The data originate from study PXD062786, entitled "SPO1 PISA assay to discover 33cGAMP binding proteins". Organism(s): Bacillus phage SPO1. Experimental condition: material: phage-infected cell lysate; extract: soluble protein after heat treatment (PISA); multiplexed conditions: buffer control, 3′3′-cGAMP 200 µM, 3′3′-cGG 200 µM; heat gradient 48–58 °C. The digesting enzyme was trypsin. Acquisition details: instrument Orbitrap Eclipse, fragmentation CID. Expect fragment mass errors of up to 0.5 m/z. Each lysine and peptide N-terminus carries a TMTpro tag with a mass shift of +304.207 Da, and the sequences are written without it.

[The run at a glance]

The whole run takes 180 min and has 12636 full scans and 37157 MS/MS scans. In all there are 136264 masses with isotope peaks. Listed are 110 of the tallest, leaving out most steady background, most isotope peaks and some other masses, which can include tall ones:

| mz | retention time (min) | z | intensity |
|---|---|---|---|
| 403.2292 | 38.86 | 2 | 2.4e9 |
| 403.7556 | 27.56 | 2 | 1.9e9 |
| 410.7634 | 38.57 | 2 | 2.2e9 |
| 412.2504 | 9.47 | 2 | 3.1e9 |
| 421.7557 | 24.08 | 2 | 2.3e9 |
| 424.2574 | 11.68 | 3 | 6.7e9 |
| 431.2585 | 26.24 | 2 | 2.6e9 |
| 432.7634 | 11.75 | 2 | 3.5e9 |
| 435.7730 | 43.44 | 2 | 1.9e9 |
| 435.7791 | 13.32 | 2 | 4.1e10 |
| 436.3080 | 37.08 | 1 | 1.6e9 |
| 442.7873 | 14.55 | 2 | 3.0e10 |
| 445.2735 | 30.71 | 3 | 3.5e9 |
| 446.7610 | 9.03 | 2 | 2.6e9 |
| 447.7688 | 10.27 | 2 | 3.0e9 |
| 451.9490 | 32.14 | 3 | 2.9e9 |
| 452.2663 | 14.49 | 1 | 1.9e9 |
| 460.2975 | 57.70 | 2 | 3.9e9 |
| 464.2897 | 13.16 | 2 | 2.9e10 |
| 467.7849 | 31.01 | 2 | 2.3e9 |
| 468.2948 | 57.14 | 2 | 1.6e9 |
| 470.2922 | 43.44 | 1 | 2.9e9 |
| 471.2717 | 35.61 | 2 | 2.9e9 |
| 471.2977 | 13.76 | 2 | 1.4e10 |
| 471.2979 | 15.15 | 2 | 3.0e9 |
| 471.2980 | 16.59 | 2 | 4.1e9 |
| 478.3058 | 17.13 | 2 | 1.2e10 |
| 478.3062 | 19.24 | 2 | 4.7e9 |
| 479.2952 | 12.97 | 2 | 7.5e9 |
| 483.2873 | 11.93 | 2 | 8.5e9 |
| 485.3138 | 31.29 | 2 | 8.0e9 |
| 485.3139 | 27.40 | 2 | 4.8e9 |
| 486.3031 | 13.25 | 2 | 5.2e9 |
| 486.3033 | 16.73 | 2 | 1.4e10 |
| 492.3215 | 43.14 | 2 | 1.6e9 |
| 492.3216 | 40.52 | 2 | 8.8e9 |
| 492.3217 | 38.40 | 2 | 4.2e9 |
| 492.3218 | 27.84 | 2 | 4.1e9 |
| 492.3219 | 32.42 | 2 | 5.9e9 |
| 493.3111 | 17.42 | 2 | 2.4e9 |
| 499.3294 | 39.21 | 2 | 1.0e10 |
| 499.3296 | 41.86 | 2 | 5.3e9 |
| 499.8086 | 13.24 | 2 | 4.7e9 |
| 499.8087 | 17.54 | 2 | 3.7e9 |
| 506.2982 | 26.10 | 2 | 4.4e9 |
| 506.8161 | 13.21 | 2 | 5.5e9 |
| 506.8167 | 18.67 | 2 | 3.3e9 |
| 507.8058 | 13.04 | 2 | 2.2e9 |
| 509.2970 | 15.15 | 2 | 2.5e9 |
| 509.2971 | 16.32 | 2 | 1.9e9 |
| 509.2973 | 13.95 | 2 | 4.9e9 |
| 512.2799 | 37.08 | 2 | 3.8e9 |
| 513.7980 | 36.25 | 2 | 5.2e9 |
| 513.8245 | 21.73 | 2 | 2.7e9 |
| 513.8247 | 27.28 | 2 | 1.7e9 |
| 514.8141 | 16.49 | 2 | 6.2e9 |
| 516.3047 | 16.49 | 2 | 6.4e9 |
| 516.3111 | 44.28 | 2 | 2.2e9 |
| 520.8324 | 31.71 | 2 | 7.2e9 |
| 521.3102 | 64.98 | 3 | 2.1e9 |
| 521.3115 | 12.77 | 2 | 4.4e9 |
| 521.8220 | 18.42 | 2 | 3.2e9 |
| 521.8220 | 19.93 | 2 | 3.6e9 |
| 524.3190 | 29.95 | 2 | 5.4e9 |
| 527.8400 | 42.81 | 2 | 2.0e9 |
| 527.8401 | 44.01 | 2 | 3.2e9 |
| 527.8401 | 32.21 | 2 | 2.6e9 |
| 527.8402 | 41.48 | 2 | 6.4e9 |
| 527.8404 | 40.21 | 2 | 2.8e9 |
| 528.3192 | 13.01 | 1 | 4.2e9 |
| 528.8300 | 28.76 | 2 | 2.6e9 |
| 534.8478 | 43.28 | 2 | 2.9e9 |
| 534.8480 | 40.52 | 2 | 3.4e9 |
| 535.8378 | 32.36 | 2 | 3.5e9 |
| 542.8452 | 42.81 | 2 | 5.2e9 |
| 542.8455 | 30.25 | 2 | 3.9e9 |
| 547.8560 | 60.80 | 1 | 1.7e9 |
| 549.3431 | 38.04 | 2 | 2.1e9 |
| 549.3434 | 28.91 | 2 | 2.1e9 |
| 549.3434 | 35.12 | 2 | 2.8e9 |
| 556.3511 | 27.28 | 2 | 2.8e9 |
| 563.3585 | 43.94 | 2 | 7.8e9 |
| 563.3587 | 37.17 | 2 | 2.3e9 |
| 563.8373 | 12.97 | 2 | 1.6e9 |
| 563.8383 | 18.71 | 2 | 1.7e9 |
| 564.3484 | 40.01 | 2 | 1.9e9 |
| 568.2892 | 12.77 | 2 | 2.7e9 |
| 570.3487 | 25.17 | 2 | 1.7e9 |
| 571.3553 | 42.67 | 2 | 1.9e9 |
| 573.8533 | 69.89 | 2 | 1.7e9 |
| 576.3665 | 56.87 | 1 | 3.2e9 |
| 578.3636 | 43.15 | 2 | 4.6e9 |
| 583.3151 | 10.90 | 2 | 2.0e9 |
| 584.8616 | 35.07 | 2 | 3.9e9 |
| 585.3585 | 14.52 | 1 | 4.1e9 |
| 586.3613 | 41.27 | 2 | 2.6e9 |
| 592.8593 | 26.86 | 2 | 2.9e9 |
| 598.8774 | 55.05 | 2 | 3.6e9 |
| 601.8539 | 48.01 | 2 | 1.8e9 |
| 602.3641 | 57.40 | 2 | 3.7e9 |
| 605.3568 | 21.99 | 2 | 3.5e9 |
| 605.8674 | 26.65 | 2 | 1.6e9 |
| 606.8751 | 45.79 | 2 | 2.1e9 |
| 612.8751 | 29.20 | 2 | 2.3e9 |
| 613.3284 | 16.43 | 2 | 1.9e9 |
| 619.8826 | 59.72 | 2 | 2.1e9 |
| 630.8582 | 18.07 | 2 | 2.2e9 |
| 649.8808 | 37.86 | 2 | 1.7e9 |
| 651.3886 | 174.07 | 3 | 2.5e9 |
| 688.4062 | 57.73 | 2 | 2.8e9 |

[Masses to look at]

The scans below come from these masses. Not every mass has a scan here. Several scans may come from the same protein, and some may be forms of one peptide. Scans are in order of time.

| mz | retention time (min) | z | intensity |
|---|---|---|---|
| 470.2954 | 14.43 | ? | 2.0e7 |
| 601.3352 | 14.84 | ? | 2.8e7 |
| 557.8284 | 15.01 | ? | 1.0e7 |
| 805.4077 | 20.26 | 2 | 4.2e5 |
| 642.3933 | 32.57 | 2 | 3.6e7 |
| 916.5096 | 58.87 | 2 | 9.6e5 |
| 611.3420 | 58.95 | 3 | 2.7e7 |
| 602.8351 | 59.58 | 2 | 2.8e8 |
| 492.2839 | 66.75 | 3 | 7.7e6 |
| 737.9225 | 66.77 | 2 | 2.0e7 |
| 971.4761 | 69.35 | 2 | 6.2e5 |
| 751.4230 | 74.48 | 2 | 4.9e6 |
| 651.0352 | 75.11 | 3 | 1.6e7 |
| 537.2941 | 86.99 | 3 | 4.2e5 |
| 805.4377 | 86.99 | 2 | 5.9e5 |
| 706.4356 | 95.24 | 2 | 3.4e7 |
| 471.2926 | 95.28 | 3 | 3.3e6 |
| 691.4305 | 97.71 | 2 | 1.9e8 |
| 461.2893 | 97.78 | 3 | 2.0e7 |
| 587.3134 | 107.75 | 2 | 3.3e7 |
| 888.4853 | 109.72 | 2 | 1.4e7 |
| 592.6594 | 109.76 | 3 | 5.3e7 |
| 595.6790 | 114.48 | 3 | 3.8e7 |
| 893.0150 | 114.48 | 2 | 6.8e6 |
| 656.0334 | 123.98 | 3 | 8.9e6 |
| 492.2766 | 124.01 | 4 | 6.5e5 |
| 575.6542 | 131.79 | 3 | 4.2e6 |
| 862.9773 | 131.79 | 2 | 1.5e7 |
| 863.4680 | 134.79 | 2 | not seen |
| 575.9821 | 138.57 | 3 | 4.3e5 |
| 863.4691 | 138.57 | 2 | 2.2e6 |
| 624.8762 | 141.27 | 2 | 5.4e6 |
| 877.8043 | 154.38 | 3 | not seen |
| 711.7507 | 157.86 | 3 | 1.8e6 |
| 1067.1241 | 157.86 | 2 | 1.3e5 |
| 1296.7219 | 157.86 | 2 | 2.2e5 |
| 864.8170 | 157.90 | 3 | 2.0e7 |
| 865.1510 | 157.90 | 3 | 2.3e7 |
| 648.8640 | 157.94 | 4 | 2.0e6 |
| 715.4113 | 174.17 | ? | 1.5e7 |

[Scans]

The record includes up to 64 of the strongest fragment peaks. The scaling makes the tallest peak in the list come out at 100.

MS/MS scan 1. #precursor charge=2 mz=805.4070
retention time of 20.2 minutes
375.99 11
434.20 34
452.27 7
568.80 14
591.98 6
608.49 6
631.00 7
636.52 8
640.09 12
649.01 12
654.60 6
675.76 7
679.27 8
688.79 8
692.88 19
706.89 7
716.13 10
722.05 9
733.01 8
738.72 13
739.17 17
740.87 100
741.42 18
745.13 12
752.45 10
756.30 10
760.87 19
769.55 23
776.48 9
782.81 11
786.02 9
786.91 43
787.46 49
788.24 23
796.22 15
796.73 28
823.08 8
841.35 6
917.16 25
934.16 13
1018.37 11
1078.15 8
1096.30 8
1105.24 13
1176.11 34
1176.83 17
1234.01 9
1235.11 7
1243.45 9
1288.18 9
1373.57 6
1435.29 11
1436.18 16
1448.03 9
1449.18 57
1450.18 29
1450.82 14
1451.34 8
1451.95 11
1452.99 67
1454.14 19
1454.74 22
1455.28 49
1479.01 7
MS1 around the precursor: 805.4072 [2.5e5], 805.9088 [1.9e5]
Annotation:
1176.11,y10
434.20,b1
917.16,b5 or y8-NH3
796.22,precursor-H2O++
1105.24,b7
934.16,y8
1018.37,b6
375.99,y3
591.98,y5
Best hit: EQNQLTSESNR, 95%

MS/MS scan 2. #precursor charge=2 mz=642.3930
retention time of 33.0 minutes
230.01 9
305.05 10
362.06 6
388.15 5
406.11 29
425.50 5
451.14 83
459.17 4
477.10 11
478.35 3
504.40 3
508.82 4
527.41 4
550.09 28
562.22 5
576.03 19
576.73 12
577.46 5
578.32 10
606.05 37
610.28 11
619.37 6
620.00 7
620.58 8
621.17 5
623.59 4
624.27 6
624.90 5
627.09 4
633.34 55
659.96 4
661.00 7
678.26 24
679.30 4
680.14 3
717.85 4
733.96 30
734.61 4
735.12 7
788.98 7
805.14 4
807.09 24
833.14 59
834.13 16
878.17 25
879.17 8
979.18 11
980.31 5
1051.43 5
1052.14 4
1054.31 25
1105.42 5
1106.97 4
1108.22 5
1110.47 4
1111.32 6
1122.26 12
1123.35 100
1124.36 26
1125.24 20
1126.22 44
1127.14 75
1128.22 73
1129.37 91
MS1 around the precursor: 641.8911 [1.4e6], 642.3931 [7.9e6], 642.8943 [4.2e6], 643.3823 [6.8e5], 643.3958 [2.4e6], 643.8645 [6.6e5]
Annotation:
451.14,y1
833.14,b6
633.34,precursor-H2O++
733.96,b5
406.11,b1
550.09,y2
878.17,y6
807.09,y5
834.13,b6 iso1
477.10,b2
879.17,y6 iso1
459.17,b2-H2O
Best hit: TAAADVK, 30%

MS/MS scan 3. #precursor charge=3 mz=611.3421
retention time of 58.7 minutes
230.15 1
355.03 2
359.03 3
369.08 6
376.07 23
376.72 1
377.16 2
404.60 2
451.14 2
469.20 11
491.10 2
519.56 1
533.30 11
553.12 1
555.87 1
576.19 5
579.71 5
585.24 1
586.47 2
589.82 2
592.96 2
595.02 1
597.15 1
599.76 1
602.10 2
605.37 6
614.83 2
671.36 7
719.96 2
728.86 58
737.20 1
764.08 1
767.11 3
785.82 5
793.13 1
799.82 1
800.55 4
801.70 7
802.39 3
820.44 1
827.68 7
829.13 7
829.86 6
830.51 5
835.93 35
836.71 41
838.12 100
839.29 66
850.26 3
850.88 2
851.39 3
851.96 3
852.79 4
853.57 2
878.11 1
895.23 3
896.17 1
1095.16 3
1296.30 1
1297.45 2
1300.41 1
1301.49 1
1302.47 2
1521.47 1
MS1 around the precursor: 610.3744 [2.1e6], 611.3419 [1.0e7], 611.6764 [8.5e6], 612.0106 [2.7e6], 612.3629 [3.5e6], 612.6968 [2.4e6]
Annotation:
728.86,b7++
376.07,y3
469.20,b3++
533.30,b4++
671.36,b6++
369.08,b1++
605.37,precursor-H2O+++
785.82,b8++
895.23,y7
767.11,y6
359.03,y3-NH3
404.60,b2++
491.10,y4
614.83,b5++
896.17,y7 iso1
Best hit: KAEQYLDNSR, 99%

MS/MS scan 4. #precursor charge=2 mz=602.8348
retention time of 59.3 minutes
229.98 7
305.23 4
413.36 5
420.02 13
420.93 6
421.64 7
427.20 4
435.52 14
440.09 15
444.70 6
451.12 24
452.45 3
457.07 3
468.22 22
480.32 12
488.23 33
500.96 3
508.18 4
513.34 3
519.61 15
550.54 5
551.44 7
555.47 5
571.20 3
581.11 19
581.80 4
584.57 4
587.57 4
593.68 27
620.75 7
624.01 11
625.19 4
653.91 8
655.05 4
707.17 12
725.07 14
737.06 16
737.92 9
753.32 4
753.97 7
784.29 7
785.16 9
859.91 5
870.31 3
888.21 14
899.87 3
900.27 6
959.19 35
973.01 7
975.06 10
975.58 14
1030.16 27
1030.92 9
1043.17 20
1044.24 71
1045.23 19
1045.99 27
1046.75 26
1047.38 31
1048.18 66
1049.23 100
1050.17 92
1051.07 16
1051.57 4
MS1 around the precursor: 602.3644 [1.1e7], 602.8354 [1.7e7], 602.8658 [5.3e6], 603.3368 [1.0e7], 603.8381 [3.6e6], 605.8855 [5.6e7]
Annotation:
959.19,b6
593.68,precursor-H2O++
1030.16,b7
581.11,b2
737.06,y7
440.09,a1
888.21,b5
725.07,b4
707.17,b4-H2O
624.01,y6
737.92,y7 iso1
625.19,y6 iso1
870.31,b5-H2O
Best hit: YIGSYAAR, 98%

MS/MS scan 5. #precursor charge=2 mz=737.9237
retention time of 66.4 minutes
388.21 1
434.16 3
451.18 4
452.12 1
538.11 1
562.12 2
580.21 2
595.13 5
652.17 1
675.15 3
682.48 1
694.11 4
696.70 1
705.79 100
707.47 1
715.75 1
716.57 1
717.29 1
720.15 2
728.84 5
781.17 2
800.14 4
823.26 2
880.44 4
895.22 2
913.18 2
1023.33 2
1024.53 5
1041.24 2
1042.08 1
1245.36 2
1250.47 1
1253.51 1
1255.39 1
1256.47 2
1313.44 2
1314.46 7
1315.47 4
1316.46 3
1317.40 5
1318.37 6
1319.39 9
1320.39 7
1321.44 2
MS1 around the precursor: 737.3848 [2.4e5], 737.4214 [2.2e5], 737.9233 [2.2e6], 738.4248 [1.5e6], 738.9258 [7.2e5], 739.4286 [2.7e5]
Annotation:
1024.53,b7
728.84,precursor-H2O++
595.13,y3
451.18,y1
880.44,b5
694.11,y4
434.16,y1-NH3
823.26,y5
781.17,b4
Best hit: M(ox)SIEVGSK, 90%

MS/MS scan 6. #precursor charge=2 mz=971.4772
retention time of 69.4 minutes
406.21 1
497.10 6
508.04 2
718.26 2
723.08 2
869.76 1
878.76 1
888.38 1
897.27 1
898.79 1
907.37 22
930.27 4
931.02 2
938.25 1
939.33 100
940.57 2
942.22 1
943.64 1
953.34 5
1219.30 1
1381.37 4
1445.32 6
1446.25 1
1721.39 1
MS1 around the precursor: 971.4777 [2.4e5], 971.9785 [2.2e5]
Annotation:
497.10,y5
1445.32,b10
1446.25,b10 iso1
Best hit: TAM(ox)VFGQM(ox)NEPPGAR, 90%

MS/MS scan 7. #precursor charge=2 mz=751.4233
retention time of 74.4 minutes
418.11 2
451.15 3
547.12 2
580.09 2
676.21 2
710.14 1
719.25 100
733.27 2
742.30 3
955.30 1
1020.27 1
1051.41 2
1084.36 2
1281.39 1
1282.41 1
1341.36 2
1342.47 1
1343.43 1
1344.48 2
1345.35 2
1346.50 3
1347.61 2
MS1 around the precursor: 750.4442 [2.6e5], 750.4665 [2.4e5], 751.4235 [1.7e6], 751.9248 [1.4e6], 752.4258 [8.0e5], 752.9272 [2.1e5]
Annotation:
451.15,y1
742.30,precursor-H2O++
1051.41,b6
1084.36,y6
418.11,b1
547.12,b2
676.21,b3
Best hit: IEEM(ox)VEK, 90%

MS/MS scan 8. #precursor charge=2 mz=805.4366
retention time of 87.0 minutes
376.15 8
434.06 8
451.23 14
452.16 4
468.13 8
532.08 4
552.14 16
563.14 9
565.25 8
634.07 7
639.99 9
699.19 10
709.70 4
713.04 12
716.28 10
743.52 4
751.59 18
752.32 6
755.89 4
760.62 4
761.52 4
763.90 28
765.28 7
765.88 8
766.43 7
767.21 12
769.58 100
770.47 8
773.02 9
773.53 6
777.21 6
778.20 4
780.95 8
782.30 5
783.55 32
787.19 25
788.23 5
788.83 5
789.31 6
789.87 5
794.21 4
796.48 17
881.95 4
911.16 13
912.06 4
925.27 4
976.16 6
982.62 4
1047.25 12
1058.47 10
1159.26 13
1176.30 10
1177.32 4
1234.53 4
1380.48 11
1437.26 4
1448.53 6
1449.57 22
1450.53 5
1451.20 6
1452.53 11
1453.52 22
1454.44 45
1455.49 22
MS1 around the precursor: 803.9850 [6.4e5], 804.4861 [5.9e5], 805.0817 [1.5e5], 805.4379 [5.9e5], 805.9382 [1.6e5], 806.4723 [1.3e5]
Annotation:
796.48,precursor-H2O++
552.14,y2
451.23,y1
911.16,b5
1159.26,b7
1047.25,y6
1058.47,b6
1176.30,y7
699.19,y3
563.14,b2
634.07,b3
912.06,b5 iso1
452.16,y1 iso1
1177.32,y7 iso1
Best hit: EEAYNFTK, 98%

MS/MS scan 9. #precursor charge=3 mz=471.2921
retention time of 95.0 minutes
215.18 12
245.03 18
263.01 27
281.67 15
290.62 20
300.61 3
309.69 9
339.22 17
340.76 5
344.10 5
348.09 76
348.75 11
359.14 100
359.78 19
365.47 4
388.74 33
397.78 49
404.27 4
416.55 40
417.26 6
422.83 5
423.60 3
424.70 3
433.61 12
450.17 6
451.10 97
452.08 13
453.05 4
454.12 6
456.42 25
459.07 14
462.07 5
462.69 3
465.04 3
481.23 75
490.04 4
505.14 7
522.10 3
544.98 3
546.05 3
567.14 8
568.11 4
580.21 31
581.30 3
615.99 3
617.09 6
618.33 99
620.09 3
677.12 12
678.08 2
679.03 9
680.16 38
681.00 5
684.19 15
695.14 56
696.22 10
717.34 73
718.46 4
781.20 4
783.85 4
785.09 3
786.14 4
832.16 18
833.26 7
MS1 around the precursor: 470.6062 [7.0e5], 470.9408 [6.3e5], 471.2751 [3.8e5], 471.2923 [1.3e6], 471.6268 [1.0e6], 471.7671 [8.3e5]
Annotation:
359.14,b4++
618.33,b3
451.10,y1
348.09,y3++
481.23,b6++
717.34,b4
695.14,y3
397.78,y4++
416.55,b5++
580.21,y2
290.62,y2++
832.16,b5
452.08,y1 iso1
677.12,y3-H2O
696.22,y3 iso1
309.69,b3++
505.14,b2
833.26,b5 iso1
454.12,y5++
718.46,b4 iso1
404.27,b1
581.30,y2 iso1
678.08,y3-H2O iso1
Best hit: VTIVDEK, 99%

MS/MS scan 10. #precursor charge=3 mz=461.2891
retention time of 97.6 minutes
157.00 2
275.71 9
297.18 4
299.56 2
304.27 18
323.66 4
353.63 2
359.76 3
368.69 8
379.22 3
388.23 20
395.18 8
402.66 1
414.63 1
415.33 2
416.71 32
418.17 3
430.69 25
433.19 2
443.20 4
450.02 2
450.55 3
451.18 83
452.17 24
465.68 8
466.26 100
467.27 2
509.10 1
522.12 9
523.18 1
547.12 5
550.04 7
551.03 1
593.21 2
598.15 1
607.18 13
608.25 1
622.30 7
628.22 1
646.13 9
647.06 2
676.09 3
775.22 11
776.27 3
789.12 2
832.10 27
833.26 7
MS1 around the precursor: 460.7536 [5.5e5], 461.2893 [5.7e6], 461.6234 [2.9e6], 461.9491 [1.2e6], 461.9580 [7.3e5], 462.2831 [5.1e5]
Annotation:
466.26,b6++
451.18,y1
416.71,b5++
832.10,b5
452.17,y1 iso1
388.23,b4++
304.27,y3++
607.18,y3
775.22,b4
275.71,y2++
646.13,b3
368.69,y4++
833.26,b5 iso1
550.04,y2
547.12,b2
379.22,b4-H2O++
776.27,b4 iso1
647.06,b3 iso1
608.25,y3 iso1
551.03,y2 iso1
Best hit: IEVEGVK, 99%

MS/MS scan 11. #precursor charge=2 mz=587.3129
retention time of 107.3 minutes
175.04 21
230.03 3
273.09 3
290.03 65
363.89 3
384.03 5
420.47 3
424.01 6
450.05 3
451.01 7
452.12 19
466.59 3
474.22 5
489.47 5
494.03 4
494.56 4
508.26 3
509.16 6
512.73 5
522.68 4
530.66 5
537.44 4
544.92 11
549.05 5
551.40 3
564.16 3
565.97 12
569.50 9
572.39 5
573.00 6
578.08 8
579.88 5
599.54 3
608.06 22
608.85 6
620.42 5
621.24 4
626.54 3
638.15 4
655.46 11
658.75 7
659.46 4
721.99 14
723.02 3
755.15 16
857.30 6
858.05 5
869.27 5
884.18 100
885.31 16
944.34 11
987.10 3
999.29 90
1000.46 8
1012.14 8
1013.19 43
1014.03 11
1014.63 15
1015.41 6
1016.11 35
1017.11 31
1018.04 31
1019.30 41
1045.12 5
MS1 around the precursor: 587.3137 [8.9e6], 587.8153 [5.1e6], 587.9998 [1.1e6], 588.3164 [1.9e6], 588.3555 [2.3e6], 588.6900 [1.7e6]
Annotation:
884.18,b5
999.29,b6
290.03,y2
608.06,b3
175.04,y1
452.12,b1
885.31,b5 iso1
755.15,b4
721.99,y6
565.97,y4
1000.46,b6 iso1
578.08,precursor-H2O++
509.16,b2
424.01,a1
549.05,y4-NH3
723.02,y6 iso1
Best hit: FGVFEDR, 95%

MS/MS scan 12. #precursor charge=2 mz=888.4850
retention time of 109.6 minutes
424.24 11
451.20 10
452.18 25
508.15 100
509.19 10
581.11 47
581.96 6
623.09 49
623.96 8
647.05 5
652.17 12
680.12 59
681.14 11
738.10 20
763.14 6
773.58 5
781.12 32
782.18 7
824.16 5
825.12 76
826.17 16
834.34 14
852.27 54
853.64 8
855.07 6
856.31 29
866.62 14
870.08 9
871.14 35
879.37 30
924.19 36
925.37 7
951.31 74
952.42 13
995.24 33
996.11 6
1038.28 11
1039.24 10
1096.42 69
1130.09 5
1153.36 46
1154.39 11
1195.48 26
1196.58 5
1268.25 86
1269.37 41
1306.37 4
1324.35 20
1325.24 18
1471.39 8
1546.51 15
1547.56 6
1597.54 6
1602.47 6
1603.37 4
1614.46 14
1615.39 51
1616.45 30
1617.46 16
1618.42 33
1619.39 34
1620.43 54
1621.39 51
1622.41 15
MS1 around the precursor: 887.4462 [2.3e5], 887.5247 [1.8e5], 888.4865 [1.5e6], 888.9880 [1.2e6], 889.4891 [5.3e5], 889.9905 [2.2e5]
Annotation:
508.15,y2
1268.25,b9
825.12,y5
951.31,b6
1096.42,y8
680.12,b3
852.27,b5
623.09,y3
581.11,b2
1153.36,b8
1269.37,b9 iso1
924.19,y6
995.24,y7
781.12,b4
879.37,precursor-H2O++
1195.48,y9
452.18,b1
1324.35,y10
738.10,y4
1325.24,y10 iso1
826.17,y5 iso1
834.34,b5-H2O
952.42,b6 iso1
652.17,a3
681.14,b3 iso1
1154.39,b8 iso1
1038.28,b7
424.24,a1
509.19,y2 iso1
451.20,y1
623.96,y3 iso1
782.18,b4 iso1
925.37,y6 iso1
763.14,b4-H2O
581.96,b2 iso1
996.11,y7 iso1
824.16,a5
1196.58,y9 iso1
1306.37,y10-H2O
Best hit: FEVTAVSDDGK, 99%

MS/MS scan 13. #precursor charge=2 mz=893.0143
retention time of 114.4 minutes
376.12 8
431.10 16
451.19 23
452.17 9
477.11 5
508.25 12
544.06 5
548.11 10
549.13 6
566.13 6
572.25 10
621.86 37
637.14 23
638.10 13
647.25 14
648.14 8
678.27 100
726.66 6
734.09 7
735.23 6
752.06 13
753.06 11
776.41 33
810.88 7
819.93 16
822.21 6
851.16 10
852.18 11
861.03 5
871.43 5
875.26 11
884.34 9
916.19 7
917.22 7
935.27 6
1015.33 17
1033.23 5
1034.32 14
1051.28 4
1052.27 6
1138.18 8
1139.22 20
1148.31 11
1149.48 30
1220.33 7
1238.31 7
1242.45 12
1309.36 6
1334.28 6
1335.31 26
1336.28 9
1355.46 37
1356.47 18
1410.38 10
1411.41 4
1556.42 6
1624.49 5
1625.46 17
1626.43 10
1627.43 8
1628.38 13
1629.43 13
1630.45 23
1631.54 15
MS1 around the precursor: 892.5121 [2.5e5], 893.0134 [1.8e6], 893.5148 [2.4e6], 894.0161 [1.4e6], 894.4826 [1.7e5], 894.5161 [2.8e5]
Annotation:
451.19,y1
637.14,y3
1015.33,b8-H2O
1034.32,y7-NH3
647.25,b4
752.06,y4
1148.31,b9
851.16,y5
548.11,b3
452.17,y1 iso1
376.12,b1
648.14,b4 iso1
916.19,b7-H2O
566.13,y2
477.11,b2
1051.28,y7
Best hit: ATAVSSIVDADK, 99%

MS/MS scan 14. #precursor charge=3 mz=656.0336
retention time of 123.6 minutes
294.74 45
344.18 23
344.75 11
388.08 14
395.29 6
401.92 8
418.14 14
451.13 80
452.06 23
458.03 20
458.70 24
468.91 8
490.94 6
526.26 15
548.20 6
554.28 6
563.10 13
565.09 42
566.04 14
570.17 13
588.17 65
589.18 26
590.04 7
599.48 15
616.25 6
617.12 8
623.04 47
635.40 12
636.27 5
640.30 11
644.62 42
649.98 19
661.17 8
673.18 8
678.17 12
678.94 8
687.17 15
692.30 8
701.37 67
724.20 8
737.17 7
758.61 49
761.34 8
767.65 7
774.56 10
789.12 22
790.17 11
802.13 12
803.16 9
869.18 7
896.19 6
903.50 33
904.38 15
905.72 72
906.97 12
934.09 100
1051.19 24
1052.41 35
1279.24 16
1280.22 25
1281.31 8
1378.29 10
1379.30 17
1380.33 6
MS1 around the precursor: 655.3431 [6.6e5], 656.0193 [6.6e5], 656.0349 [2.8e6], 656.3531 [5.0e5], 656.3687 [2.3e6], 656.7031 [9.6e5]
Annotation:
451.13,y1
588.17,y2
758.61,b11++
294.74,y2++
1051.19,b7
344.18,y3++ or y6+++
452.06,y1 iso1
789.12,b5
458.03,y5++ or b2-NH3
649.98,precursor-H2O+++
1279.24,b9
526.26,b7++
687.17,y3
418.14,b1
570.17,y2-H2O
802.13,y4
640.30,b9++
790.17,b5 iso1
774.56,y11++
1378.29,b10
661.17,b4
737.17,y10-H2O++
Best hit: LGGEQFDIDVHK, 99%

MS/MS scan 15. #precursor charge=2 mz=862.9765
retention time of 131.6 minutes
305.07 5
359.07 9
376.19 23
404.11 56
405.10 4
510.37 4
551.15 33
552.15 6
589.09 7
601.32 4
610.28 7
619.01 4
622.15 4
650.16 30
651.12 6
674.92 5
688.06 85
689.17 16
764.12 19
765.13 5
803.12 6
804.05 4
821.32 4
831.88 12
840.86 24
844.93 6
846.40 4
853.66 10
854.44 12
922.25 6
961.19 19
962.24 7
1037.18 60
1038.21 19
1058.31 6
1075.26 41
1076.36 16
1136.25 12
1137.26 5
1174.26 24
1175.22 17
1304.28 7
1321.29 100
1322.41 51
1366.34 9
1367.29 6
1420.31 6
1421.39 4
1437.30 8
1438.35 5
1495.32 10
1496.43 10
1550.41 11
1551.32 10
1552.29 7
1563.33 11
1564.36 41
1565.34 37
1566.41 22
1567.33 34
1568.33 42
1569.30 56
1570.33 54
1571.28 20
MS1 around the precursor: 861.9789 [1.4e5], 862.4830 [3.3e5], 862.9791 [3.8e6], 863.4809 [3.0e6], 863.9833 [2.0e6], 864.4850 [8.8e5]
Annotation:
1321.29,y12
688.06,y6
1037.18,b7
404.11,b1
1322.41,y12 iso1
1075.26,y10
551.15,b2
650.16,b3
1174.26,y11
376.19,a1
764.12,b4
1038.21,b7 iso1
961.19,y9
1175.22,y11 iso1
689.17,y6 iso1
1076.36,y10 iso1
1136.25,b8
1550.41,b12
1551.32,b12 iso1
853.66,precursor-H2O++
359.07,y3
1366.34,b10
1437.30,b11
589.09,y5
962.24,y9 iso1
1304.28,y12-NH3
1420.31,b11-NH3
1367.29,b10 iso1
552.15,b2 iso1
1058.31,y10-NH3
651.12,b3 iso1
922.25,b6
1438.35,b11 iso1
1137.26,b8 iso1
765.13,b4 iso1
405.10,b1 iso1
622.15,a3
1421.39,b11-NH3 iso1
821.32,b5
Best hit: VFVNGTDVTEAIR, 99%

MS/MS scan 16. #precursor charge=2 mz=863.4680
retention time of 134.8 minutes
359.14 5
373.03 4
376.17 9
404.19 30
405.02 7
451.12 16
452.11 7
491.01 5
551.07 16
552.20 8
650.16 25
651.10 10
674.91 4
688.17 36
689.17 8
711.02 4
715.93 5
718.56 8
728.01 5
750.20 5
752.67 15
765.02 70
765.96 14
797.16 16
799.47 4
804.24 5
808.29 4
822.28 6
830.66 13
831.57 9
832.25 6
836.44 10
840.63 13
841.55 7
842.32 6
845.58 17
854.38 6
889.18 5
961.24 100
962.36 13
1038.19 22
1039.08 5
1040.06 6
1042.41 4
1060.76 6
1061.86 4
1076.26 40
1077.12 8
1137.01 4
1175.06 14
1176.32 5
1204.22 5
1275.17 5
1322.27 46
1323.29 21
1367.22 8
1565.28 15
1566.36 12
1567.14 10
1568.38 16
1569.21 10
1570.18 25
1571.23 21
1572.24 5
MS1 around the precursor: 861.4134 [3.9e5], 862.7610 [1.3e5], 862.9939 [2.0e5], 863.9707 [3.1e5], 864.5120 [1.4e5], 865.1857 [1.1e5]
Relative to scan 15, this peptide measures about 0.98 Da heavier. Recurring here: that scan's b1, b2, b3, y3, y6 and y9.
Annotation:
961.24,y9
765.02,b4
1322.27,y12
1076.26,y10
688.17,y6
404.19,b1
650.16,b3
1038.19,b7
1323.29,y12 iso1
551.07,b2
765.96,b4 iso1
962.36,y9 iso1
651.10,b3 iso1
376.17,a1
689.17,y6 iso1
1077.12,y10 iso1
405.02,b1 iso1
822.28,b5
854.38,precursor-H2O++
804.24,b5-H2O
359.14,y3
1039.08,b7 iso1
Best hit: VFVN(deam)GTDVTEAIR, 98%

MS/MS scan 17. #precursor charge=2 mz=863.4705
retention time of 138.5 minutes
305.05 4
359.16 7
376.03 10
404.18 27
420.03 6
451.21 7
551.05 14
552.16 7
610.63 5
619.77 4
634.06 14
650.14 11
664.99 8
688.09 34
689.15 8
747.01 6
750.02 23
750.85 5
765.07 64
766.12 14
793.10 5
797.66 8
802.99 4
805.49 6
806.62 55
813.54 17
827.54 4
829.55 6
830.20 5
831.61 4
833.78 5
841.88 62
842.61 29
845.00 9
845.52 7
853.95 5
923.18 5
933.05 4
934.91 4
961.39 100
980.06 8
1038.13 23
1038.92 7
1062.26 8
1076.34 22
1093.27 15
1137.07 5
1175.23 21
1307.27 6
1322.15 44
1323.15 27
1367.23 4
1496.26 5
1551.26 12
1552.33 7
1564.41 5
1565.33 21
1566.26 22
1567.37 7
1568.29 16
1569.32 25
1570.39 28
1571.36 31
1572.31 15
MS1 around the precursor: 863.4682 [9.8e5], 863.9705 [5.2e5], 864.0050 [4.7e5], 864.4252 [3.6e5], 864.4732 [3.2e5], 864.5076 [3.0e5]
The same precursor as scan 16, but 4 min later. Recurring here: that scan's b2, b3, b4, b7, y3, y6, y9 and y10.
Annotation:
961.39,y9
765.07,b4
688.09,y6
404.18,b1
1038.13,b7
1076.34,y10
1175.23,y11
551.05,b2
766.12,b4 iso1
650.14,b3
376.03,a1
689.15,y6 iso1
359.16,y3
747.01,b4-H2O
923.18,b6
802.99,y7
1367.23,b10
Best hit: VFVN(deam)GTDVTEAIR, 98%

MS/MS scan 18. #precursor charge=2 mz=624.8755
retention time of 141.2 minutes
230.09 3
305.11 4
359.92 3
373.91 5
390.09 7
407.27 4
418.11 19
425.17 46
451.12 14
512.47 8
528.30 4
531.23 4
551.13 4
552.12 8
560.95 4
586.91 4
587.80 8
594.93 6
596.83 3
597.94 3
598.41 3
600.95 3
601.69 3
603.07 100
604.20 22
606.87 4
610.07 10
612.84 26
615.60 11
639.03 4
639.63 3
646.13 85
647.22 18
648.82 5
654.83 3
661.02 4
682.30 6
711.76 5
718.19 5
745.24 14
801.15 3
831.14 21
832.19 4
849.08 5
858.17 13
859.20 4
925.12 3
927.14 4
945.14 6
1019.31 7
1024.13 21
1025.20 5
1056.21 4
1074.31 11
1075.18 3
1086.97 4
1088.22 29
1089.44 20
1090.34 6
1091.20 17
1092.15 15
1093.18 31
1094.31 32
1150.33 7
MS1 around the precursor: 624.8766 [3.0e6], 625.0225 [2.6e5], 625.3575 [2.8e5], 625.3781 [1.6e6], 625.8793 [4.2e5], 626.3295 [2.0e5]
Annotation:
603.07,y5
646.13,b3
604.20,y5 iso1
831.14,y7
418.11,b1
647.22,b3 iso1
745.24,b4
858.17,b5
1074.31,b7
615.60,precursor-H2O++
390.09,a1
718.19,y6
373.91,y3-NH3
832.19,y7 iso1
531.23,b2
859.20,b5 iso1
1075.18,b7 iso1
Best hit: IIDVLSER, 99%

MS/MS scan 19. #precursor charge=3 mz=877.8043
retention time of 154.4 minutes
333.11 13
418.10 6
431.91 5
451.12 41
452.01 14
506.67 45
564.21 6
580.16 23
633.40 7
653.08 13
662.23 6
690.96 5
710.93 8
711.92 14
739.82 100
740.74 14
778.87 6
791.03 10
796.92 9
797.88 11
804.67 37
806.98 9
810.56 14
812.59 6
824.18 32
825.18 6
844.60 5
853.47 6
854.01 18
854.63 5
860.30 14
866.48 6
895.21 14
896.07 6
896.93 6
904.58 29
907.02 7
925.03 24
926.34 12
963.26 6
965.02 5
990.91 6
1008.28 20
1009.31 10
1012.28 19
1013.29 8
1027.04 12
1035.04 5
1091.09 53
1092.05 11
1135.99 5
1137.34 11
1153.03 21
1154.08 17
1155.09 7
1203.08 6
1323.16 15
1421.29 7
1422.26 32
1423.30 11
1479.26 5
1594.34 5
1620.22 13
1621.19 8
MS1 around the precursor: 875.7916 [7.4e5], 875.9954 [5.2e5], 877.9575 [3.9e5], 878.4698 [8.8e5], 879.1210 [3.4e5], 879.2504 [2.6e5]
Annotation:
739.82,b11++
1091.09,b17++
451.12,y1
824.18,y4 or b5
904.58,b14++ or y13++
925.03,y5
580.16,y2
1008.28,b7
1012.28,y15-H2O++
854.01,b13++
860.30,y12-NH3++ or y12-H2O++
452.01,y1 iso1
797.88,b12++
1009.31,b7 iso1
633.40,b9++
Best hit: AITYAALQENVDLTDEEK, 90%

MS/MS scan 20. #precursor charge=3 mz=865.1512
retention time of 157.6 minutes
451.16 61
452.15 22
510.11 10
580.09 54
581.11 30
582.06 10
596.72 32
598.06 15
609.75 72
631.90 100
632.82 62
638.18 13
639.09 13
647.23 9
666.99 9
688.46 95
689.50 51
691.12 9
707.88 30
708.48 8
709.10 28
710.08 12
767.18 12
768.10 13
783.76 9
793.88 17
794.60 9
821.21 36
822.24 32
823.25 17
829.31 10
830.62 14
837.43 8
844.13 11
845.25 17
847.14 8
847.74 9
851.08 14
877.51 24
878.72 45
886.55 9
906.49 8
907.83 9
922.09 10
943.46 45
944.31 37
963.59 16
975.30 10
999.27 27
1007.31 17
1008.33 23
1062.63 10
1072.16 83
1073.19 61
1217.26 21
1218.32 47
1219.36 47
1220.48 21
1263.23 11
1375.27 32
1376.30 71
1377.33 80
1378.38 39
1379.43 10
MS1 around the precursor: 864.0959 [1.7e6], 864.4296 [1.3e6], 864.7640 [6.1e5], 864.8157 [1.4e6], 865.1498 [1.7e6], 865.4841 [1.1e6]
Annotation:
631.90,b9++
688.46,b10++
451.16,y1
580.09,y2 or b3
943.46,b15++
821.21,y4
452.15,y1 iso1
830.62,y12++
886.55,b14++
691.12,y3-NH3
Best hit: TSSPQQEEALPISVLQEK with an M+1 precursor, 70%

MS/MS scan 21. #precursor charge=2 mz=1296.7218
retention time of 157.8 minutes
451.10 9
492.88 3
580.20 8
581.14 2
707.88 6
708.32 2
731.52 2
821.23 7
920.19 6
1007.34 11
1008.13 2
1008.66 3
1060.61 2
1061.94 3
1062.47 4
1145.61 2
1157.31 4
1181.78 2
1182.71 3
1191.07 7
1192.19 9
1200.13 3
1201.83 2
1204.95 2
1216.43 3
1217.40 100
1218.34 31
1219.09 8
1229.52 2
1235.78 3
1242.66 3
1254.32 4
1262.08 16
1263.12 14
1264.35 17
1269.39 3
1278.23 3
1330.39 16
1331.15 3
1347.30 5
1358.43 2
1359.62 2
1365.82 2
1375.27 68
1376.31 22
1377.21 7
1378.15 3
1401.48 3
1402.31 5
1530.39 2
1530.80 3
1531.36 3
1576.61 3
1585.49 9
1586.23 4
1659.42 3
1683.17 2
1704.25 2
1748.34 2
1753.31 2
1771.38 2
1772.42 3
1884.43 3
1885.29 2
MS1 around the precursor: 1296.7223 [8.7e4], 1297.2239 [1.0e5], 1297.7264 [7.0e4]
Annotation:
1217.40,y8
1375.27,b10
1218.34,y8 iso1
1376.31,b10 iso1
1330.39,y9
1007.34,y6
1585.49,b12
451.10,y1
821.23,y4
920.19,y5
1062.47,b7
1401.48,y10
492.88,b2
1530.80,y11
708.32,y3
1358.43,b10-NH3
Best hit: TSSPQQEEALPISVLQEK, 99%

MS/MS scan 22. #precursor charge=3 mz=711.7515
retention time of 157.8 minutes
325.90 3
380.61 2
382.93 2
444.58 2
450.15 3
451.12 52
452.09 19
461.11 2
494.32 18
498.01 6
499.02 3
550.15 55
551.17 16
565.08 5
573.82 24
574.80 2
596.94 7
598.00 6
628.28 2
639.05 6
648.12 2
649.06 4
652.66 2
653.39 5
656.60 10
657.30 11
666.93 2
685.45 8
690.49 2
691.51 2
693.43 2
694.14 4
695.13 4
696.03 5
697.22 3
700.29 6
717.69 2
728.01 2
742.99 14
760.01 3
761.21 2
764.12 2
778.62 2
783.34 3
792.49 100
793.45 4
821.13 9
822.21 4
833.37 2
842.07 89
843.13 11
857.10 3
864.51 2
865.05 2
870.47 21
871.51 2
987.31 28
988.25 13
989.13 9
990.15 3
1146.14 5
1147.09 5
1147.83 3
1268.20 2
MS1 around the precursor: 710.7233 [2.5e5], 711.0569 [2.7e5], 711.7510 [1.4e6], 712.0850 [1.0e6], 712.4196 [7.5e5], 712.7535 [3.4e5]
Annotation:
792.49,b12++
842.07,b13++
550.15,y2
451.12,y1
987.31,b6
573.82,y8++
870.47,b5-H2O
452.09,y1 iso1
494.32,b6++
551.17,y2 iso1
742.99,b11++
988.25,b6 iso1
657.30,b9++
821.13,y5
822.21,y5 iso1
871.51,b5-H2O iso1
Best hit: QIDVQVPEVGDVVK, 99%

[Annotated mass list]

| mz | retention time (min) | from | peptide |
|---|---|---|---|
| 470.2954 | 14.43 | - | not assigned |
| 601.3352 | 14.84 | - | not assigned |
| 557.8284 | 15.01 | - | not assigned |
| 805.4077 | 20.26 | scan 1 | EQNQLTSESNR |
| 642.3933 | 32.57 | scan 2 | TAAADVK (only a guess) |
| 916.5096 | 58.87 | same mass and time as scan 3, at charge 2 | KAEQYLDNSR |
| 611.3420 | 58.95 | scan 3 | KAEQYLDNSR |
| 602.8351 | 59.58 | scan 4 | YIGSYAAR |
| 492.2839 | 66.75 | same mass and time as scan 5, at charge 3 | M(ox)SIEVGSK |
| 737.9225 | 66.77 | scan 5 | M(ox)SIEVGSK |
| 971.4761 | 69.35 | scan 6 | TAM(ox)VFGQM(ox)NEPPGAR |
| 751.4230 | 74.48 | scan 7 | IEEM(ox)VEK |
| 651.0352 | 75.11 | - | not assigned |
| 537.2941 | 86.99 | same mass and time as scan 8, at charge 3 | EEAYNFTK |
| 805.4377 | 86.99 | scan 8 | EEAYNFTK |
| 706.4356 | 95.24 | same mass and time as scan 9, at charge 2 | VTIVDEK |
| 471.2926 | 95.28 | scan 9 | VTIVDEK |
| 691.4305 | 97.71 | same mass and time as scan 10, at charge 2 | IEVEGVK |
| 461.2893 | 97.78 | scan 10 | IEVEGVK |
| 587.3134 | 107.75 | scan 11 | FGVFEDR |
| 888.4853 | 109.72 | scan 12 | FEVTAVSDDGK |
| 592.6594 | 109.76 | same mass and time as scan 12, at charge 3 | FEVTAVSDDGK |
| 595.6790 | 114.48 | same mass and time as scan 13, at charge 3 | ATAVSSIVDADK |
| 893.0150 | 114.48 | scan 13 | ATAVSSIVDADK |
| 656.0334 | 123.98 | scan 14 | LGGEQFDIDVHK |
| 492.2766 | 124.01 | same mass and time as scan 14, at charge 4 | LGGEQFDIDVHK |
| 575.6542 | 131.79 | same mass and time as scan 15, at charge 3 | VFVNGTDVTEAIR |
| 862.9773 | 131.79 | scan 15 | VFVNGTDVTEAIR |
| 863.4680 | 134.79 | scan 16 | VFVN(deam)GTDVTEAIR |
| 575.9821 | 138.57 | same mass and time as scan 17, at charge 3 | VFVN(deam)GTDVTEAIR |
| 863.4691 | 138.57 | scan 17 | VFVN(deam)GTDVTEAIR |
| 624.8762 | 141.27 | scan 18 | IIDVLSER |
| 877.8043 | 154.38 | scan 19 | AITYAALQENVDLTDEEK |
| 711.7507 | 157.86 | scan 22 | QIDVQVPEVGDVVK |
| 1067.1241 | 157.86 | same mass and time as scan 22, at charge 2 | QIDVQVPEVGDVVK |
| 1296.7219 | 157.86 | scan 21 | TSSPQQEEALPISVLQEK |
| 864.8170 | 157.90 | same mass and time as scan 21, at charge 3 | TSSPQQEEALPISVLQEK |
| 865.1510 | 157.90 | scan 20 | TSSPQQEEALPISVLQEK with an M+1 precursor (uncertain) |
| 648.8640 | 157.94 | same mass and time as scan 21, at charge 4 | TSSPQQEEALPISVLQEK |
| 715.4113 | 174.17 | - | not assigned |